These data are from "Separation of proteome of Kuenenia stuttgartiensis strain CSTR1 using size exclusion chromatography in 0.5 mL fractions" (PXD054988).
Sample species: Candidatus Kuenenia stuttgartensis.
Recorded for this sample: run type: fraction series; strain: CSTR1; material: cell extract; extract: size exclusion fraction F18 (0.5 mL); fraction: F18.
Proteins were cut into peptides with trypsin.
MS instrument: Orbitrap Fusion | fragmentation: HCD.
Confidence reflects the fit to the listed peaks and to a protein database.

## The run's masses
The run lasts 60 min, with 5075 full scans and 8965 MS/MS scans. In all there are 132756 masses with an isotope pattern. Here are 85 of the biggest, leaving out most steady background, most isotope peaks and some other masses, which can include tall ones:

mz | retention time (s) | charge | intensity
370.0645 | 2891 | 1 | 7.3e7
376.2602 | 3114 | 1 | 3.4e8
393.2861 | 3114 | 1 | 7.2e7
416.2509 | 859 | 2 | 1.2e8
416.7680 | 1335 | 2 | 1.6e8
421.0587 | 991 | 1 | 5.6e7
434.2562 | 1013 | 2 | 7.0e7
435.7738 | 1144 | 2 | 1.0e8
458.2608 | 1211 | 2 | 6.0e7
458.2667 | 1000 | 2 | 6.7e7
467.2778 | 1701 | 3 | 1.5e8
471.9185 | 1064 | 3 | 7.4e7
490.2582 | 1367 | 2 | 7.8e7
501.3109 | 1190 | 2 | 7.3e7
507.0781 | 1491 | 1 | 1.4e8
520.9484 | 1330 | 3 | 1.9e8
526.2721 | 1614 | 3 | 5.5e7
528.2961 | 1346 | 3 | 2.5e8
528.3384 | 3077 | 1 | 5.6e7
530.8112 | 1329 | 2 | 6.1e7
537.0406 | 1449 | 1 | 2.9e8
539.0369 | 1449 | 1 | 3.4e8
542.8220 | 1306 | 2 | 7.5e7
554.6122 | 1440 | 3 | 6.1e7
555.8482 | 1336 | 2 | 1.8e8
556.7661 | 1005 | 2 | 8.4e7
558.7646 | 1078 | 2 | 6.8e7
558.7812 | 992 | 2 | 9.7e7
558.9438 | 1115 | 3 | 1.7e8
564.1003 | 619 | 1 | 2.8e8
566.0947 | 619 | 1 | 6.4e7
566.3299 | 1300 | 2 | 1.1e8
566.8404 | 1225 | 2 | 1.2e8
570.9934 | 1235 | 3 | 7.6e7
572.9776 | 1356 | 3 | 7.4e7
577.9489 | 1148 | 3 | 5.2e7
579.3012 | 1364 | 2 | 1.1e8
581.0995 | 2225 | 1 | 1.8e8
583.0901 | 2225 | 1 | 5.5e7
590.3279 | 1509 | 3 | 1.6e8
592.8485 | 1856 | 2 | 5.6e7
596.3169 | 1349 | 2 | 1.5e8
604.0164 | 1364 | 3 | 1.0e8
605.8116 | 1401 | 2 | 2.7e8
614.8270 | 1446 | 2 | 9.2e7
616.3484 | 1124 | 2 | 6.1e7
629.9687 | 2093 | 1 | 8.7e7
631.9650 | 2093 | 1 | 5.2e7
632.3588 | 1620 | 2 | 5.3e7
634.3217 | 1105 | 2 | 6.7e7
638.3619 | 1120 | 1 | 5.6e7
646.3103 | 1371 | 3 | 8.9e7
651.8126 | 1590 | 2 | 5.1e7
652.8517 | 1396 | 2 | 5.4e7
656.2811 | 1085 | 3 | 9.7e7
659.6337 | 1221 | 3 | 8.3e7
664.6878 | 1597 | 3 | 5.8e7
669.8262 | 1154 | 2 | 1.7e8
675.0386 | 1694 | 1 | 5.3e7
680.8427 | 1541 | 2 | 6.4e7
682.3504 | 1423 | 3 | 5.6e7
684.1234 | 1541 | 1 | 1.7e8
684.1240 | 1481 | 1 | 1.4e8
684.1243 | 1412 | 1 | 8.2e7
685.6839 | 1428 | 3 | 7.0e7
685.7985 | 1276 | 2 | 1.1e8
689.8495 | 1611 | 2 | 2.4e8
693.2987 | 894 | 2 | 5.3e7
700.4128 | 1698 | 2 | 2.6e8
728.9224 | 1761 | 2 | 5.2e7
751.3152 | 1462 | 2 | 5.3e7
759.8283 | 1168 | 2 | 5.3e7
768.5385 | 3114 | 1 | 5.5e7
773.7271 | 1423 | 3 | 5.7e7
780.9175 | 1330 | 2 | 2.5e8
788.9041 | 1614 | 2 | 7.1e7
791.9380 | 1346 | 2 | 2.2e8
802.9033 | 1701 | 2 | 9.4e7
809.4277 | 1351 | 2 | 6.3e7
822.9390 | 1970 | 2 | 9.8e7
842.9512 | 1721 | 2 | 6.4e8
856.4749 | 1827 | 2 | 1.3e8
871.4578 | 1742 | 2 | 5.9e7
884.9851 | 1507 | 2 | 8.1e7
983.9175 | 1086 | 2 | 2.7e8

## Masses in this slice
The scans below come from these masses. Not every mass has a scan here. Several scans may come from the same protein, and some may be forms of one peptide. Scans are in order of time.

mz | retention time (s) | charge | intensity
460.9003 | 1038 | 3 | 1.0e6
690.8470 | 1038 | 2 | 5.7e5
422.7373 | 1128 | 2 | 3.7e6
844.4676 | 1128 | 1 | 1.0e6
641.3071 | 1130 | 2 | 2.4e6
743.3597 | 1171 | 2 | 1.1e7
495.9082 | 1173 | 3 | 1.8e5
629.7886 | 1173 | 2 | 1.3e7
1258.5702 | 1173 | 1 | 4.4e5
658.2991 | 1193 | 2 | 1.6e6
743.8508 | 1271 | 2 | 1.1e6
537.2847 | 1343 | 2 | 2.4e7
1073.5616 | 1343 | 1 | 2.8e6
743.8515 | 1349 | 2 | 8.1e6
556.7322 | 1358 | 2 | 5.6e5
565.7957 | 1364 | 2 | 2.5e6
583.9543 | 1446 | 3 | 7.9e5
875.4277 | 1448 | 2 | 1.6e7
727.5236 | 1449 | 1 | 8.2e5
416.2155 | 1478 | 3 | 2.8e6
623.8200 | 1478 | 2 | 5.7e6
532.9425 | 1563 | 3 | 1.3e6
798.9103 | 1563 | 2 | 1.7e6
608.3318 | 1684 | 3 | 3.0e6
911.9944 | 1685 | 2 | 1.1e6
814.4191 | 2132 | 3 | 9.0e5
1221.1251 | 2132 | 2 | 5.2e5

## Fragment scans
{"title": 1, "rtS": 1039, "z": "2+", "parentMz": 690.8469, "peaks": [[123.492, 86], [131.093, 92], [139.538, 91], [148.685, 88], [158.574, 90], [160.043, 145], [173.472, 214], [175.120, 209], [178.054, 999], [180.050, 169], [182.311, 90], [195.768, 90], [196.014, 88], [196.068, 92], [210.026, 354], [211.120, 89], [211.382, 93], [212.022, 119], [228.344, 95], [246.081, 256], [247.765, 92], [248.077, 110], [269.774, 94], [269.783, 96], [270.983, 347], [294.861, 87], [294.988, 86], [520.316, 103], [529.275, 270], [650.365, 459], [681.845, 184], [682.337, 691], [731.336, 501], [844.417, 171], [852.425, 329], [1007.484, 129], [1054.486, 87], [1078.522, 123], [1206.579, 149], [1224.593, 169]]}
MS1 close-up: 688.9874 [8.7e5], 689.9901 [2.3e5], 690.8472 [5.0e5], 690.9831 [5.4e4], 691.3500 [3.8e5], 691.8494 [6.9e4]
Ions assigned: 175.120 y1, 650.365 y5, 852.425 y7, 1054.486 y9, 1224.593 y11, 529.275 b5, 731.336 b7, 844.417 b8, 1007.484 b9, 1078.522 b10, 1206.579 b11, 681.845 p-H2O(2+), 682.337 p-NH3(2+)
Shortlist:
- RGISDSDIYAQR | near certain

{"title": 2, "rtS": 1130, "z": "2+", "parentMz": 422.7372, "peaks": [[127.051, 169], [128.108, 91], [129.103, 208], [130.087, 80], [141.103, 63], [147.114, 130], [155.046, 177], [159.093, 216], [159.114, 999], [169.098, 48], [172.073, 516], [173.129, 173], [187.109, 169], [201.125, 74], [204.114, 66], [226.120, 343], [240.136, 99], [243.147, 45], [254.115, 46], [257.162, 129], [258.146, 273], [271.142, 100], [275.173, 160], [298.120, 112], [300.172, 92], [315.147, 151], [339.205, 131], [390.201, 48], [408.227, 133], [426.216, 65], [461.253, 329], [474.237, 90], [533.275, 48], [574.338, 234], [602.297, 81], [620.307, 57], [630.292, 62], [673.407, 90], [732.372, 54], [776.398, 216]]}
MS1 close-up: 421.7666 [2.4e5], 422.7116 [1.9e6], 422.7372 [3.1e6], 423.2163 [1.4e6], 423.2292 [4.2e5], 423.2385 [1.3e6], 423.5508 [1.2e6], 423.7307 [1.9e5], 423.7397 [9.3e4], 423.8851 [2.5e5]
Ions assigned: 147.114 y1, 275.173 y2, 461.253 y3, 574.338 y4, 673.407 y5, 172.073 b2, 271.142 b3, 129.103 y1-H2O, 130.087 y1-NH3, 257.162 y2-H2O, 258.146 y2-NH3, 155.046 b2-NH3, 254.115 b3-NH3, 243.147 a3, 159.093 immonium W
Shortlist:
- GNVLWQK | near certain

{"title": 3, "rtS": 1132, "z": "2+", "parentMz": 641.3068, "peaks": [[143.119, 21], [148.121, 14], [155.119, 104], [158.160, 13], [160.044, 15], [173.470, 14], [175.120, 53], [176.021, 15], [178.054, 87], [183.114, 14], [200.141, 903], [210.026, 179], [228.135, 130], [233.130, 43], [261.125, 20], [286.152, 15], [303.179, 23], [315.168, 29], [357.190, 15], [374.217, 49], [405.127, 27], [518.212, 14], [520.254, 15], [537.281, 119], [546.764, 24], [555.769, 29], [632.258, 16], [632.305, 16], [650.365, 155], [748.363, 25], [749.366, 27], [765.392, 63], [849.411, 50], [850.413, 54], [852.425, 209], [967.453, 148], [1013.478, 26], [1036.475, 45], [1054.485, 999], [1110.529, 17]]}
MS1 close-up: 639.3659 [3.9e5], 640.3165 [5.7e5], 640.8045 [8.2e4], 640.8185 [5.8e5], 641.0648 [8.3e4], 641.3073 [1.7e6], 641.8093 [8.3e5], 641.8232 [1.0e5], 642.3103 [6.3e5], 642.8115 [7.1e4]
Against scan 1, the neutral mass is about 99.08 Da lighter. Recurring here: that scan's y1, y5, y7 and y9. Shifted by that mass: scan 1's b7 to 632.258 (b6 here).
Ions assigned: 175.120 y1, 303.179 y2, 374.217 y3, 537.281 y4, 650.365 y5, 765.392 y6, 852.425 y7, 967.453 y8, 1054.485 y9, 228.135 b2, 315.168 b3, 632.258 b6, 286.152 y2-NH3, 357.190 y3-NH3, 520.254 y4-NH3, 748.363 y6-NH3, 1036.475 y9-H2O, 200.141 a2, 632.305 p-H2O(2+), 405.127 int(SDSD)
Shortlist:
- [+57.0215]-GISDSDIYAQR | likely

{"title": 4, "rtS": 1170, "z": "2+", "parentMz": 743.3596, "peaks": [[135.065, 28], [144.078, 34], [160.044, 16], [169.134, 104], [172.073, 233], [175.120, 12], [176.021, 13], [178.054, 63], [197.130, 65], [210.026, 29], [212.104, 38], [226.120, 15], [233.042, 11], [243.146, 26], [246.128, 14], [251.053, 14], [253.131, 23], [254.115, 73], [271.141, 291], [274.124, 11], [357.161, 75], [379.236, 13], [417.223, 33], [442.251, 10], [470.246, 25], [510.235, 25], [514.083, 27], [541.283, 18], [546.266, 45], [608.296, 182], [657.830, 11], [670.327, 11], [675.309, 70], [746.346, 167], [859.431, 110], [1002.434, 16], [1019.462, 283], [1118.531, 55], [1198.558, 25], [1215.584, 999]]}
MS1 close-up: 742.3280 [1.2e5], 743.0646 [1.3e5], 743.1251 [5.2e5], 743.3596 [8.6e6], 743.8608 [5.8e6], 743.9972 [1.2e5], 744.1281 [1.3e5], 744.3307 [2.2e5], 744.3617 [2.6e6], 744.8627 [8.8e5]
Ions assigned: 175.120 y1, 417.223 y3, 546.266 y4, 675.309 y5, 746.346 y6, 859.431 y7, 1019.462 y8, 510.235 y8(2+), 1118.531 y9, 1215.584 y10, 608.296 y10(2+), 657.830 y11(2+), 172.073 b2, 271.141 b3, 1002.434 y8-NH3, 1198.558 y10-NH3, 253.131 b3-H2O, 254.115 b3-NH3, 144.078 a2, 243.146 a3, 169.134 int(VP-CO), 197.130 int(VP), 246.128 int(C[+57.0215]L-CO), 274.124 int(C[+57.0215]L), 357.161 int(PVC[+57.0215]), 470.246 int(PVC[+57.0215]L), 541.283 int(PVC[+57.0215]LA), 670.327 int(PVC[+57.0215]LAE)
Shortlist:
- NGVPVC[+57.0215]LAEENQR | near certain

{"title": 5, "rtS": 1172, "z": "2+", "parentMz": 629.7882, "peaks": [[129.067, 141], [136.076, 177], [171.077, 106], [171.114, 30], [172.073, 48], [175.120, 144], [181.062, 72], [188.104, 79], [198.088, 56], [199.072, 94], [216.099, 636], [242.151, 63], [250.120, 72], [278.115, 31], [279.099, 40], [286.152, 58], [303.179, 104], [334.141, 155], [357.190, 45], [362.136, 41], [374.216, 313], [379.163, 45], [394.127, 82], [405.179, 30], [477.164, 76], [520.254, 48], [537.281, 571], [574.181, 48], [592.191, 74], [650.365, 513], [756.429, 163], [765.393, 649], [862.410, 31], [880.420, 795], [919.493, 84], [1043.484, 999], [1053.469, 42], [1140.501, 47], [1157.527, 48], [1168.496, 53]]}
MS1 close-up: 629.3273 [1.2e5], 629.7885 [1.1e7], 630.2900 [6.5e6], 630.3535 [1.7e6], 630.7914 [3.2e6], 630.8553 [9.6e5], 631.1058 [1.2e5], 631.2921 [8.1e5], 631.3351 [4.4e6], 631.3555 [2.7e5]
Ions assigned: 175.120 y1, 303.179 y2, 374.216 y3, 537.281 y4, 650.365 y5, 765.393 y6, 880.420 y7, 1043.484 y8, 1157.527 y9, 216.099 b2, 379.163 b3, 286.152 y2-NH3, 357.190 y3-NH3, 520.254 y4-NH3, 862.410 y7-H2O, 1140.501 y9-NH3, 198.088 b2-H2O, 199.072 b2-NH3, 362.136 b3-NH3, 477.164 b4-NH3, 592.191 b5-NH3, 188.104 a2, 250.120 int(NY-CO), 278.115 int(NY), 279.099 int(YD), 394.127 int(YDD), 136.076 immonium Y
Shortlist:
- TNYDDLYAQR | near certain

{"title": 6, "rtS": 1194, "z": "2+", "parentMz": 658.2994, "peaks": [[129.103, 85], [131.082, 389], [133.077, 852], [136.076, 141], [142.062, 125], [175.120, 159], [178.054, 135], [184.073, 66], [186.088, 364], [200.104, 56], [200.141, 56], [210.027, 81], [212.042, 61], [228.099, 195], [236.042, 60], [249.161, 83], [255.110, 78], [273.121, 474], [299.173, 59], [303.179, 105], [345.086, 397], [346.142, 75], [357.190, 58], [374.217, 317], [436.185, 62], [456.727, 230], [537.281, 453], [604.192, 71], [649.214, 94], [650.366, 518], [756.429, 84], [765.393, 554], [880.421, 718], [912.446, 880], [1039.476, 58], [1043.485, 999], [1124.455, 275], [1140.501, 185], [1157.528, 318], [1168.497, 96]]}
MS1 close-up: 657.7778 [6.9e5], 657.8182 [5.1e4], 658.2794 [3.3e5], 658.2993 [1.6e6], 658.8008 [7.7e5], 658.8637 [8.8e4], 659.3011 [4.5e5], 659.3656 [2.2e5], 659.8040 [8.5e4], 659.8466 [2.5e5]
Against scan 5, the neutral mass is about 57.02 Da heavier. The peaks in common include scan 5's y2, y3, y4, y5, y6, y7, y8 and y9. Moved by the same mass: that scan's b2 to 273.121, b3 to 436.185.
Ions assigned: 175.120 y1, 303.179 y2, 374.217 y3, 537.281 y4, 650.366 y5, 765.393 y6, 880.421 y7, 1043.485 y8, 1157.528 y9, 273.121 b2, 436.185 b3, 357.190 y3-NH3, 1140.501 y9-NH3, 255.110 b2-H2O, 649.214 b5-NH3, 1124.455 b9-NH3, 131.082 a1, 200.104 int(AQ), 136.076 immonium Y
Shortlist:
- [+57.0215]-TNYDDLYAQR | very likely

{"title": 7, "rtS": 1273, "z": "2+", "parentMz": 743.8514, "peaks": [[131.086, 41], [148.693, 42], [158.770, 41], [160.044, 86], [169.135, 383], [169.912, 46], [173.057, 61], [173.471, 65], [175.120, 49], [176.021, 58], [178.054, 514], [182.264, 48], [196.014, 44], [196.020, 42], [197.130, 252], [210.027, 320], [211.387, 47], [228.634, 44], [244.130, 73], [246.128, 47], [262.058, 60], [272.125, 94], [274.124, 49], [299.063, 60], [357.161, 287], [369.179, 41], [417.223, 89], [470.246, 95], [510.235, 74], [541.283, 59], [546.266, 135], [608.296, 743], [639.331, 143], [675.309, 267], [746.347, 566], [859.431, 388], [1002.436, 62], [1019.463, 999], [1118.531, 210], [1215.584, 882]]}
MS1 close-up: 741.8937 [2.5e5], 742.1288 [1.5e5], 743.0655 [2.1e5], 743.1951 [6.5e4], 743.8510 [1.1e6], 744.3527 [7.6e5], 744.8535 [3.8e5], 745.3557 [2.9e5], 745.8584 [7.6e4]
Compared with scan 4, this peptide measures about 0.98 Da heavier. Recurring here: scan 4's y5, y6, y7, y8, y8(2+), y9, y10 and y10(2+). Moved by the same mass: that scan's b2 to 173.057, b3 to 272.125.
Ions assigned: 175.120 y1, 417.223 y3, 546.266 y4, 675.309 y5, 746.347 y6, 859.431 y7, 1019.463 y8, 510.235 y8(2+), 1118.531 y9, 1215.584 y10, 608.296 y10(2+), 173.057 b2, 272.125 b3, 369.179 b4, 1002.436 y8-NH3, 244.130 a3, 169.135 int(VP-CO), 197.130 int(VP), 246.128 int(C[+57.0215]L-CO), 274.124 int(C[+57.0215]L), 357.161 int(PVC[+57.0215]), 470.246 int(PVC[+57.0215]L), 541.283 int(PVC[+57.0215]LA)
Shortlist:
- N[+0.9840]GVPVC[+57.0215]LAEENQR | near certain

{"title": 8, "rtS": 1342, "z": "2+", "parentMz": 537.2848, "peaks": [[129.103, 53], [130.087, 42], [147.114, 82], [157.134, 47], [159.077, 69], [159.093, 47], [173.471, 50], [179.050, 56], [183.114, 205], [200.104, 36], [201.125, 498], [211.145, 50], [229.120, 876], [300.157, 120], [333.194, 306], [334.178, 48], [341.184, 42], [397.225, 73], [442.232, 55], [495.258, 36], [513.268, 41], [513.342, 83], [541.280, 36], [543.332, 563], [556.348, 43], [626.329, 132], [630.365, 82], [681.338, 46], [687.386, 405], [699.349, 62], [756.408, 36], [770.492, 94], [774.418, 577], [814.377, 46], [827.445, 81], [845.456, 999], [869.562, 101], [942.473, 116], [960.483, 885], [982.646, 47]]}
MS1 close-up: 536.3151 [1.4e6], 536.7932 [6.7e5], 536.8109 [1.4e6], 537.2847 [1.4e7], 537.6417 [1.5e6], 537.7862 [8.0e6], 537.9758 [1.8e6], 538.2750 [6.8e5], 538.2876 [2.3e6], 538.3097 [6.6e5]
Ions assigned: 147.114 y1, 333.194 y2, 543.332 y4, 630.365 y5, 687.386 y6, 774.418 y7, 845.456 y8, 960.483 y9, 229.120 b2, 300.157 b3, 129.103 y1-H2O, 130.087 y1-NH3, 756.408 y7-H2O, 827.445 y8-H2O, 942.473 y9-H2O, 201.125 a2, 159.077 int(AS), 211.145 int(PL), 397.225 int(PLW), 159.093 immonium W
Shortlist:
- IDASGSPLWK | near certain

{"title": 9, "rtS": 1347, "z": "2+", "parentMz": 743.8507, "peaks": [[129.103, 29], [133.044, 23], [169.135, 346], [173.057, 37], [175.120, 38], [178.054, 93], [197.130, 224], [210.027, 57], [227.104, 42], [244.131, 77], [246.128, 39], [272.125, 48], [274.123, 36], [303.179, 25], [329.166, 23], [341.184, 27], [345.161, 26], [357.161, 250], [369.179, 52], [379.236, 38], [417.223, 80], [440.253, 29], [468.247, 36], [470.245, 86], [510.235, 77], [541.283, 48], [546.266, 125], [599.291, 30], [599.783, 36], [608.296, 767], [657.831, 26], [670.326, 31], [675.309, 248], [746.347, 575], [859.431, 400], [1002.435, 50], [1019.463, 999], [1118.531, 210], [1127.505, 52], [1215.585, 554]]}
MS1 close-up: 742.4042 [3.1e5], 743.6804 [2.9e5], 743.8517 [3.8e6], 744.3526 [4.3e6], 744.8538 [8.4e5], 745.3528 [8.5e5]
Same precursor as scan 7. The peaks in common include that scan's y5, y6, y7, y8, y8(2+), y9, y10 and y10(2+).
Ions assigned: 175.120 y1, 303.179 y2, 417.223 y3, 546.266 y4, 675.309 y5, 746.347 y6, 859.431 y7, 1019.463 y8, 510.235 y8(2+), 1118.531 y9, 1215.585 y10, 608.296 y10(2+), 657.831 y11(2+), 173.057 b2, 272.125 b3, 369.179 b4, 468.247 b5, 1002.435 y8-NH3, 599.291 y10-H2O(2+), 599.783 y10-NH3(2+), 244.131 a3, 341.184 a4, 440.253 a5, 169.135 int(VP-CO), 197.130 int(VP), 246.128 int(C[+57.0215]L-CO), 274.123 int(C[+57.0215]L), 345.161 int(C[+57.0215]LA), 357.161 int(PVC[+57.0215]), 470.245 int(PVC[+57.0215]L), 541.283 int(PVC[+57.0215]LA), 670.326 int(PVC[+57.0215]LAE), 133.044 immonium C(cam)
Shortlist:
- N[+0.9840]GVPVC[+57.0215]LAEENQR | near certain

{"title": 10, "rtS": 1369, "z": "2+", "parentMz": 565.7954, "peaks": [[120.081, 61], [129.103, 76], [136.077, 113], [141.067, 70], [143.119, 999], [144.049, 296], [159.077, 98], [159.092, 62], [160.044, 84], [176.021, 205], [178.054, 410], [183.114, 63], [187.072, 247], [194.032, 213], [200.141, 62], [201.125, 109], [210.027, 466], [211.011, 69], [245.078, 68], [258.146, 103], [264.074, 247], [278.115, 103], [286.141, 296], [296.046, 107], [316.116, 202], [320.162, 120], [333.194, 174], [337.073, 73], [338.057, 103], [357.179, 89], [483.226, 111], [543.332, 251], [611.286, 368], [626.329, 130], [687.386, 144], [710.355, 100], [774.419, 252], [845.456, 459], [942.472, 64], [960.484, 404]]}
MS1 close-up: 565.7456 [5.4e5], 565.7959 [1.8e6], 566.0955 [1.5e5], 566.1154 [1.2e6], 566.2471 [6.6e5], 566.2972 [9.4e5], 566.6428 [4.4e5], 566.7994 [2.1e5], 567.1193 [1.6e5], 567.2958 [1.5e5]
Against scan 8, this peptide measures about 57.02 Da heavier. The peaks in common include scan 8's y2, y4, y6, y7, y8 and y9. Shifted by that mass: scan 8's b2 to 286.141, b3 to 357.179.
Ions assigned: 333.194 y2, 543.332 y4, 687.386 y6, 774.419 y7, 845.456 y8, 960.484 y9, 286.141 b2, 357.179 b3, 129.103 y1-H2O, 942.472 y9-H2O, 483.226 b5-H2O, 143.119 a1, 258.146 a2, 141.067 int(AS-H2O), 159.077 int(AS), 187.072 int(DA), 159.092 immonium W
Shortlist:
- [+57.0215]-IDASGSPLWK | likely

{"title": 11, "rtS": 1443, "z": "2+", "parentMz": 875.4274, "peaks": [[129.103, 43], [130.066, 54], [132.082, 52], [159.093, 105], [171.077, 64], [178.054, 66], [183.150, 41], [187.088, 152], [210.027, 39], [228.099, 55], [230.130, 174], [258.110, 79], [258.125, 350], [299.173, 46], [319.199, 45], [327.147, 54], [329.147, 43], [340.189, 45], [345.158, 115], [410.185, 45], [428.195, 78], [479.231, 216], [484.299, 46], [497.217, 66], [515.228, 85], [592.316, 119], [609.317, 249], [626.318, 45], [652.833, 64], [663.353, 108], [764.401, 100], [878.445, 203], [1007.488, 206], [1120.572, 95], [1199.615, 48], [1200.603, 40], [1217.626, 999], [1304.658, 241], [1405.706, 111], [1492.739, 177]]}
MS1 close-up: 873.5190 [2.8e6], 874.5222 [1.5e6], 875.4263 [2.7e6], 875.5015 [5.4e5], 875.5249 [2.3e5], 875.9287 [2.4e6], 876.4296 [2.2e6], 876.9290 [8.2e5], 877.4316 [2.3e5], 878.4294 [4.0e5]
Ions assigned: 319.199 y3, 479.231 y4, 592.316 y5, 663.353 y6, 764.401 y7, 878.445 y8, 1007.488 y9, 1120.572 y10, 1217.626 y11, 609.317 y11(2+), 1304.658 y12, 652.833 y12(2+), 1405.706 y13, 1492.739 y14, 258.125 b2, 345.158 b3, 129.103 y1-H2O, 1199.615 y11-H2O, 1200.603 y11-NH3, 327.147 b3-H2O, 428.195 b4-H2O, 515.228 b5-H2O, 230.130 a2, 340.189 int(PLE), 626.318 int(PLENTA), 159.093 immonium W
Shortlist:
- AWSTSPLENTAIC[+57.0215]TAK | near certain

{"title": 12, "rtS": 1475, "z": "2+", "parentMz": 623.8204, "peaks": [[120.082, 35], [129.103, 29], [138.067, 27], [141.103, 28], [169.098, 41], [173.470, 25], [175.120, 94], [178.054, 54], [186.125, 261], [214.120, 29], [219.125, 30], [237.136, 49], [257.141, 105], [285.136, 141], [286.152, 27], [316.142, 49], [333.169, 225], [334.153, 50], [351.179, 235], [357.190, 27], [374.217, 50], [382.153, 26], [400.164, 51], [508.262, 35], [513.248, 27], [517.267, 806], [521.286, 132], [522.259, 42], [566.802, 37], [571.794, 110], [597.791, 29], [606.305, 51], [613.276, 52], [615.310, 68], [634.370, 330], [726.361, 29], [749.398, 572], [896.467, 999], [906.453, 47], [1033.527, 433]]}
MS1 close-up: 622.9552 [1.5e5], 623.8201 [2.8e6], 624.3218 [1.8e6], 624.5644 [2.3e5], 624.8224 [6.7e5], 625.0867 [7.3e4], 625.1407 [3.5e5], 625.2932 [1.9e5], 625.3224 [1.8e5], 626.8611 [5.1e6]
Ions assigned: 175.120 y1, 374.217 y3, 521.286 y4, 634.370 y5, 749.398 y6, 896.467 y7, 1033.527 y8, 517.267 y8(2+), 566.802 y9(2+), 214.120 b2, 351.179 b3, 613.276 b5, 726.361 b6, 286.152 y2-NH3, 357.190 y3-NH3, 508.262 y8-H2O(2+), 333.169 b3-H2O, 334.153 b3-NH3, 186.125 a2, 615.310 p-NH3(2+), 237.136 int(VH), 257.141 int(HF-CO), 285.136 int(HF), 400.164 int(HFD), 513.248 int(HFDI), 120.082 immonium F
Shortlist:
- NVHFDIFAQR | near certain

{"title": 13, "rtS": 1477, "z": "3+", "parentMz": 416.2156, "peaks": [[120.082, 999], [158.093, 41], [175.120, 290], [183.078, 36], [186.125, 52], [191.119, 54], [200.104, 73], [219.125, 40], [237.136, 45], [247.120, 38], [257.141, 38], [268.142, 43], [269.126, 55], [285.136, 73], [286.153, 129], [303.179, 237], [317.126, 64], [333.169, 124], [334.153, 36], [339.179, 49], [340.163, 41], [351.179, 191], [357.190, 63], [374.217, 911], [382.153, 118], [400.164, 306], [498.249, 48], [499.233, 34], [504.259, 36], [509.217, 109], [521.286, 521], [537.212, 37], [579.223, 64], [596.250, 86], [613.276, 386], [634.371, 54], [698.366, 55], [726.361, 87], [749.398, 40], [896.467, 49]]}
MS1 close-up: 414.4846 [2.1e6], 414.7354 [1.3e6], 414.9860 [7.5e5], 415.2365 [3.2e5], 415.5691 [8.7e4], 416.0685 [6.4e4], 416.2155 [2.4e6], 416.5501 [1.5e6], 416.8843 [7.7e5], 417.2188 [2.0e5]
The same neutral mass as scan 12, at another charge and at about the same time. Recurring here: scan 12's b5, b6, y1, y3, y4, y5, y6 and y7.
Ions assigned: 175.120 y1, 303.179 y2, 374.217 y3, 521.286 y4, 634.371 y5, 749.398 y6, 896.467 y7, 351.179 b3, 498.249 b4, 613.276 b5, 726.361 b6, 158.093 y1-NH3, 286.153 y2-NH3, 357.190 y3-NH3, 504.259 y4-NH3, 333.169 b3-H2O, 334.153 b3-NH3, 596.250 b5-NH3, 186.125 a2, 698.366 a6, 200.104 int(AQ), 237.136 int(VH), 257.141 int(HF-CO), 285.136 int(HF), 400.164 int(HFD), 499.233 int(VHFD), 120.082 immonium F
Shortlist:
- NVHFDIFAQR | near certain

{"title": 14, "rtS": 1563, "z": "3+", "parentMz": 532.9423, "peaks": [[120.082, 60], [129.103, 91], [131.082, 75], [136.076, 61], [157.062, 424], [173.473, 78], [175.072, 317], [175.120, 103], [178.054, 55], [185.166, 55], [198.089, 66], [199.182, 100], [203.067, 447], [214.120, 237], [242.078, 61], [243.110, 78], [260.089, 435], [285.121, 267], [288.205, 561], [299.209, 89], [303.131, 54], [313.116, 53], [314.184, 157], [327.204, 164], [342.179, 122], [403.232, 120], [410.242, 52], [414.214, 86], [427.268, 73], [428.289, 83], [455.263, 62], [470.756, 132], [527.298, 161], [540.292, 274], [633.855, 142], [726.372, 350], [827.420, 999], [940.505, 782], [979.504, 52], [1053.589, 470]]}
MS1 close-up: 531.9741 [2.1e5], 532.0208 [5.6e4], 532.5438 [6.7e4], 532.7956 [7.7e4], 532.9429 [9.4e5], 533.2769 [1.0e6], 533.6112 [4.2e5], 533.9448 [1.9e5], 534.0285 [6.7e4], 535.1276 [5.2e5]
Ions assigned: 175.120 y1, 288.205 y2, 403.232 y3, 540.292 y4, 726.372 y5, 827.420 y6, 414.214 y6(2+), 940.505 y7, 470.756 y7(2+), 1053.589 y8, 527.298 y8(2+), 633.855 y11(2+), 203.067 b2, 260.089 b3, 242.078 b3-H2O, 313.116 b4-H2O, 175.072 a2, 214.120 int(GGV), 243.110 int(GAGG), 327.204 int(GGVI)
Shortlist:
- SDGAGGVIITWHDLR | near certain

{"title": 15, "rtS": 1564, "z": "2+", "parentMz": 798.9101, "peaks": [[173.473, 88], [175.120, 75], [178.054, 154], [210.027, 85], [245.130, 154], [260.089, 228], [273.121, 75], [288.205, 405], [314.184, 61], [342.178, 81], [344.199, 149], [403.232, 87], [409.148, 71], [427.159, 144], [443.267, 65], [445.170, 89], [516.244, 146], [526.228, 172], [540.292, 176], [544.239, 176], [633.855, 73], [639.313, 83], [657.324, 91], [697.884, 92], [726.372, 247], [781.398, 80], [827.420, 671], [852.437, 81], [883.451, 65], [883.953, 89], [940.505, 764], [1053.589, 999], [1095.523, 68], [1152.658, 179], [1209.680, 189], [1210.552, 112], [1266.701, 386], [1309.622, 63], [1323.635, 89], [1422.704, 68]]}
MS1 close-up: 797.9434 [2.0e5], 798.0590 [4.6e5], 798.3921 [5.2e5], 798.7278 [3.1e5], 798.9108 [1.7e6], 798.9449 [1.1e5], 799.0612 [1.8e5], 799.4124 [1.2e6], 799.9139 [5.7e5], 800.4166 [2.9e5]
The same neutral mass as scan 14, in a different charge state and at about the same time. Shared peaks include that scan's y2, y3, y4, y5, y6, y7, y8 and y11(2+).
Ions assigned: 175.120 y1, 288.205 y2, 403.232 y3, 540.292 y4, 726.372 y5, 827.420 y6, 940.505 y7, 1053.589 y8, 1152.658 y9, 1209.680 y10, 1266.701 y11, 633.855 y11(2+), 697.884 y13(2+), 260.089 b3, 445.170 b6, 544.239 b7, 657.324 b8, 1309.622 b13, 1422.704 b14, 427.159 b6-H2O, 526.228 b7-H2O, 639.313 b8-H2O, 516.244 a7
Shortlist:
- SDGAGGVIITWHDLR | near certain

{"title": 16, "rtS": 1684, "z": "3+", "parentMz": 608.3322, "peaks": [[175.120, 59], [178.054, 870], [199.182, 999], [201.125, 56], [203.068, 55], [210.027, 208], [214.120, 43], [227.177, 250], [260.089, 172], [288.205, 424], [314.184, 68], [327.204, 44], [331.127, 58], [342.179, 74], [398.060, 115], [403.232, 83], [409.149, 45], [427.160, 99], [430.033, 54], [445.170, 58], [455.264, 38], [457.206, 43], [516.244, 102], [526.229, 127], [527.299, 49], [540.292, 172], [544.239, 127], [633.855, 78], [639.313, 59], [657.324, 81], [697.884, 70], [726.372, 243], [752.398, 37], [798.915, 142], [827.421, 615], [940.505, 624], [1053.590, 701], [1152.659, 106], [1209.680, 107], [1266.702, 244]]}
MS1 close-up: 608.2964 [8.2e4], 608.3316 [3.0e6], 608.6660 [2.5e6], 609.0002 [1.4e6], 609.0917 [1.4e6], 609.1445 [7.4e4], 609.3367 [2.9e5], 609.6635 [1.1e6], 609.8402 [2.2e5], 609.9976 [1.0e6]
Compared with scan 15, the neutral mass is about 226.17 Da heavier. Recurring here: that scan's y6, y7, y8, y9, y10, y11, y11(2+) and y13(2+).
Ions assigned: 175.120 y1, 288.205 y2, 403.232 y3, 540.292 y4, 726.372 y5, 827.421 y6, 940.505 y7, 1053.590 y8, 527.299 y8(2+), 1152.659 y9, 1209.680 y10, 1266.702 y11, 633.855 y11(2+), 697.884 y13(2+), 798.915 y15(2+), 227.177 b2, 752.398 b9-H2O, 199.182 a2, 201.125 int(IS), 203.068 int(SD), 214.120 int(GGV), 260.089 int(SDG), 327.204 int(GGVI), 331.127 int(SDGA)
Shortlist:
- IISDGAGGVIITWHDLR | near certain

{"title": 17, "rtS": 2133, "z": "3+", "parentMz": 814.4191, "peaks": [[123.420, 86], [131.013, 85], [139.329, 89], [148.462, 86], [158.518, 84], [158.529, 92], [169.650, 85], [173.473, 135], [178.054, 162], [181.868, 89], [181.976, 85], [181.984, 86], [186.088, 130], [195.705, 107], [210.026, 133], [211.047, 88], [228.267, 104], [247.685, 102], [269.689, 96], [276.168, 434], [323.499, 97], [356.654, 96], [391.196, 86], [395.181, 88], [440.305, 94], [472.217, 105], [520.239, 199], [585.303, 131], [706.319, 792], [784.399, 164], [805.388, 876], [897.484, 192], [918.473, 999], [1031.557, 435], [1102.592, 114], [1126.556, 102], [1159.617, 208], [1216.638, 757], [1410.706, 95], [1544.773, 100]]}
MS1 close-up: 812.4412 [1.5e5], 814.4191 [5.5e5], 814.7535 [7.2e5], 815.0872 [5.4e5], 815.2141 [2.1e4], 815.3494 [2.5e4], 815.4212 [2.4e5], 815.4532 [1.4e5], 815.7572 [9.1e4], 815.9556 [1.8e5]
Ions assigned: 276.168 y2, 391.196 y3, 520.239 y4, 706.319 y5, 805.388 y6, 918.473 y7, 1031.557 y8, 1102.592 y9, 1159.617 y10, 1216.638 y11, 1544.773 y15, 186.088 b2, 472.217 b5, 585.303 b6, 784.399 b8, 897.484 b9, 1126.556 b12, 1410.706 b16
Shortlist:
- GQQSAIQAIGDGVGGAIIVWEDTR | near certain

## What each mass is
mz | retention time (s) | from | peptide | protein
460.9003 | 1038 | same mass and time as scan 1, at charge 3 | RGISDSDIYAQR | Exported protein (Q1PUX8)
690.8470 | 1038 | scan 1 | RGISDSDIYAQR | Exported protein (Q1PUX8)
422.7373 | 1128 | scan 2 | GNVLWQK | Exported protein (Q1PUX8)
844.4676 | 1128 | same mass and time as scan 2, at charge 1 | GNVLWQK | Exported protein (Q1PUX8)
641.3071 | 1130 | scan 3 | [+57.0215]-GISDSDIYAQR (uncertain) | Exported protein (Q1PUX8), if the peptide is right
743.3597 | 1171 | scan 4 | NGVPVC[+57.0215]LAEENQR | Exported protein (Q1PUX8)
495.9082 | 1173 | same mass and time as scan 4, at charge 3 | NGVPVC[+57.0215]LAEENQR | Exported protein (Q1PUX8)
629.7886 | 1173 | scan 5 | TNYDDLYAQR | Exported protein (Q1PUX8)
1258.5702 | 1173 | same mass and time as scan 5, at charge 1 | TNYDDLYAQR | Exported protein (Q1PUX8)
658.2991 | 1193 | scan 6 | [+57.0215]-TNYDDLYAQR | Exported protein (Q1PUX8)
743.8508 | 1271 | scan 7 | N[+0.9840]GVPVC[+57.0215]LAEENQR | Exported protein (Q1PUX8)
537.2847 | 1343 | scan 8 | IDASGSPLWK | Exported protein (Q1PUX8)
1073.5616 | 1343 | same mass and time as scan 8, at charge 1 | IDASGSPLWK | Exported protein (Q1PUX8)
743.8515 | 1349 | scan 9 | N[+0.9840]GVPVC[+57.0215]LAEENQR | Exported protein (Q1PUX8)
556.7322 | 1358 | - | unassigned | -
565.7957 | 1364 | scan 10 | [+57.0215]-IDASGSPLWK (uncertain) | Exported protein (Q1PUX8), if the peptide is right
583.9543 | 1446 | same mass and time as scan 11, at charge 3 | AWSTSPLENTAIC[+57.0215]TAK | Exported protein (Q1PUX8)
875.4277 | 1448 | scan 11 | AWSTSPLENTAIC[+57.0215]TAK | Exported protein (Q1PUX8)
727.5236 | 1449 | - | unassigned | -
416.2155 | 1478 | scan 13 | NVHFDIFAQR | Exported protein (Q1PUX8)
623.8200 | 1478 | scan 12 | NVHFDIFAQR | Exported protein (Q1PUX8)
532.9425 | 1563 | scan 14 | SDGAGGVIITWHDLR | Exported protein (Q1PUX8)
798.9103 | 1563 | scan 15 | SDGAGGVIITWHDLR | Exported protein (Q1PUX8)
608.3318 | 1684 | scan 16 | IISDGAGGVIITWHDLR | Exported protein (Q1PUX8)
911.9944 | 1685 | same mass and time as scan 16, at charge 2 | IISDGAGGVIITWHDLR | Exported protein (Q1PUX8)
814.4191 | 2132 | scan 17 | GQQSAIQAIGDGVGGAIIVWEDTR | Exported protein (Q1PUX8)
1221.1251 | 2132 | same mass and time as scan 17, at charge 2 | GQQSAIQAIGDGVGGAIIVWEDTR | Exported protein (Q1PUX8)

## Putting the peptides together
- Scans 1, 2, 4, 5, 6, 7, 8, 9, 11, 12, 13, 14, 15, 16 and 17: 10 peptides of Exported protein (KsCSTR_01660, Q1PUX8, Kuenenia stuttgartiensis). These scans cover residues 32-81, 86-105, 109-147 and 182-191 of its 474 residues. Scans 3 and 10 may belong here too.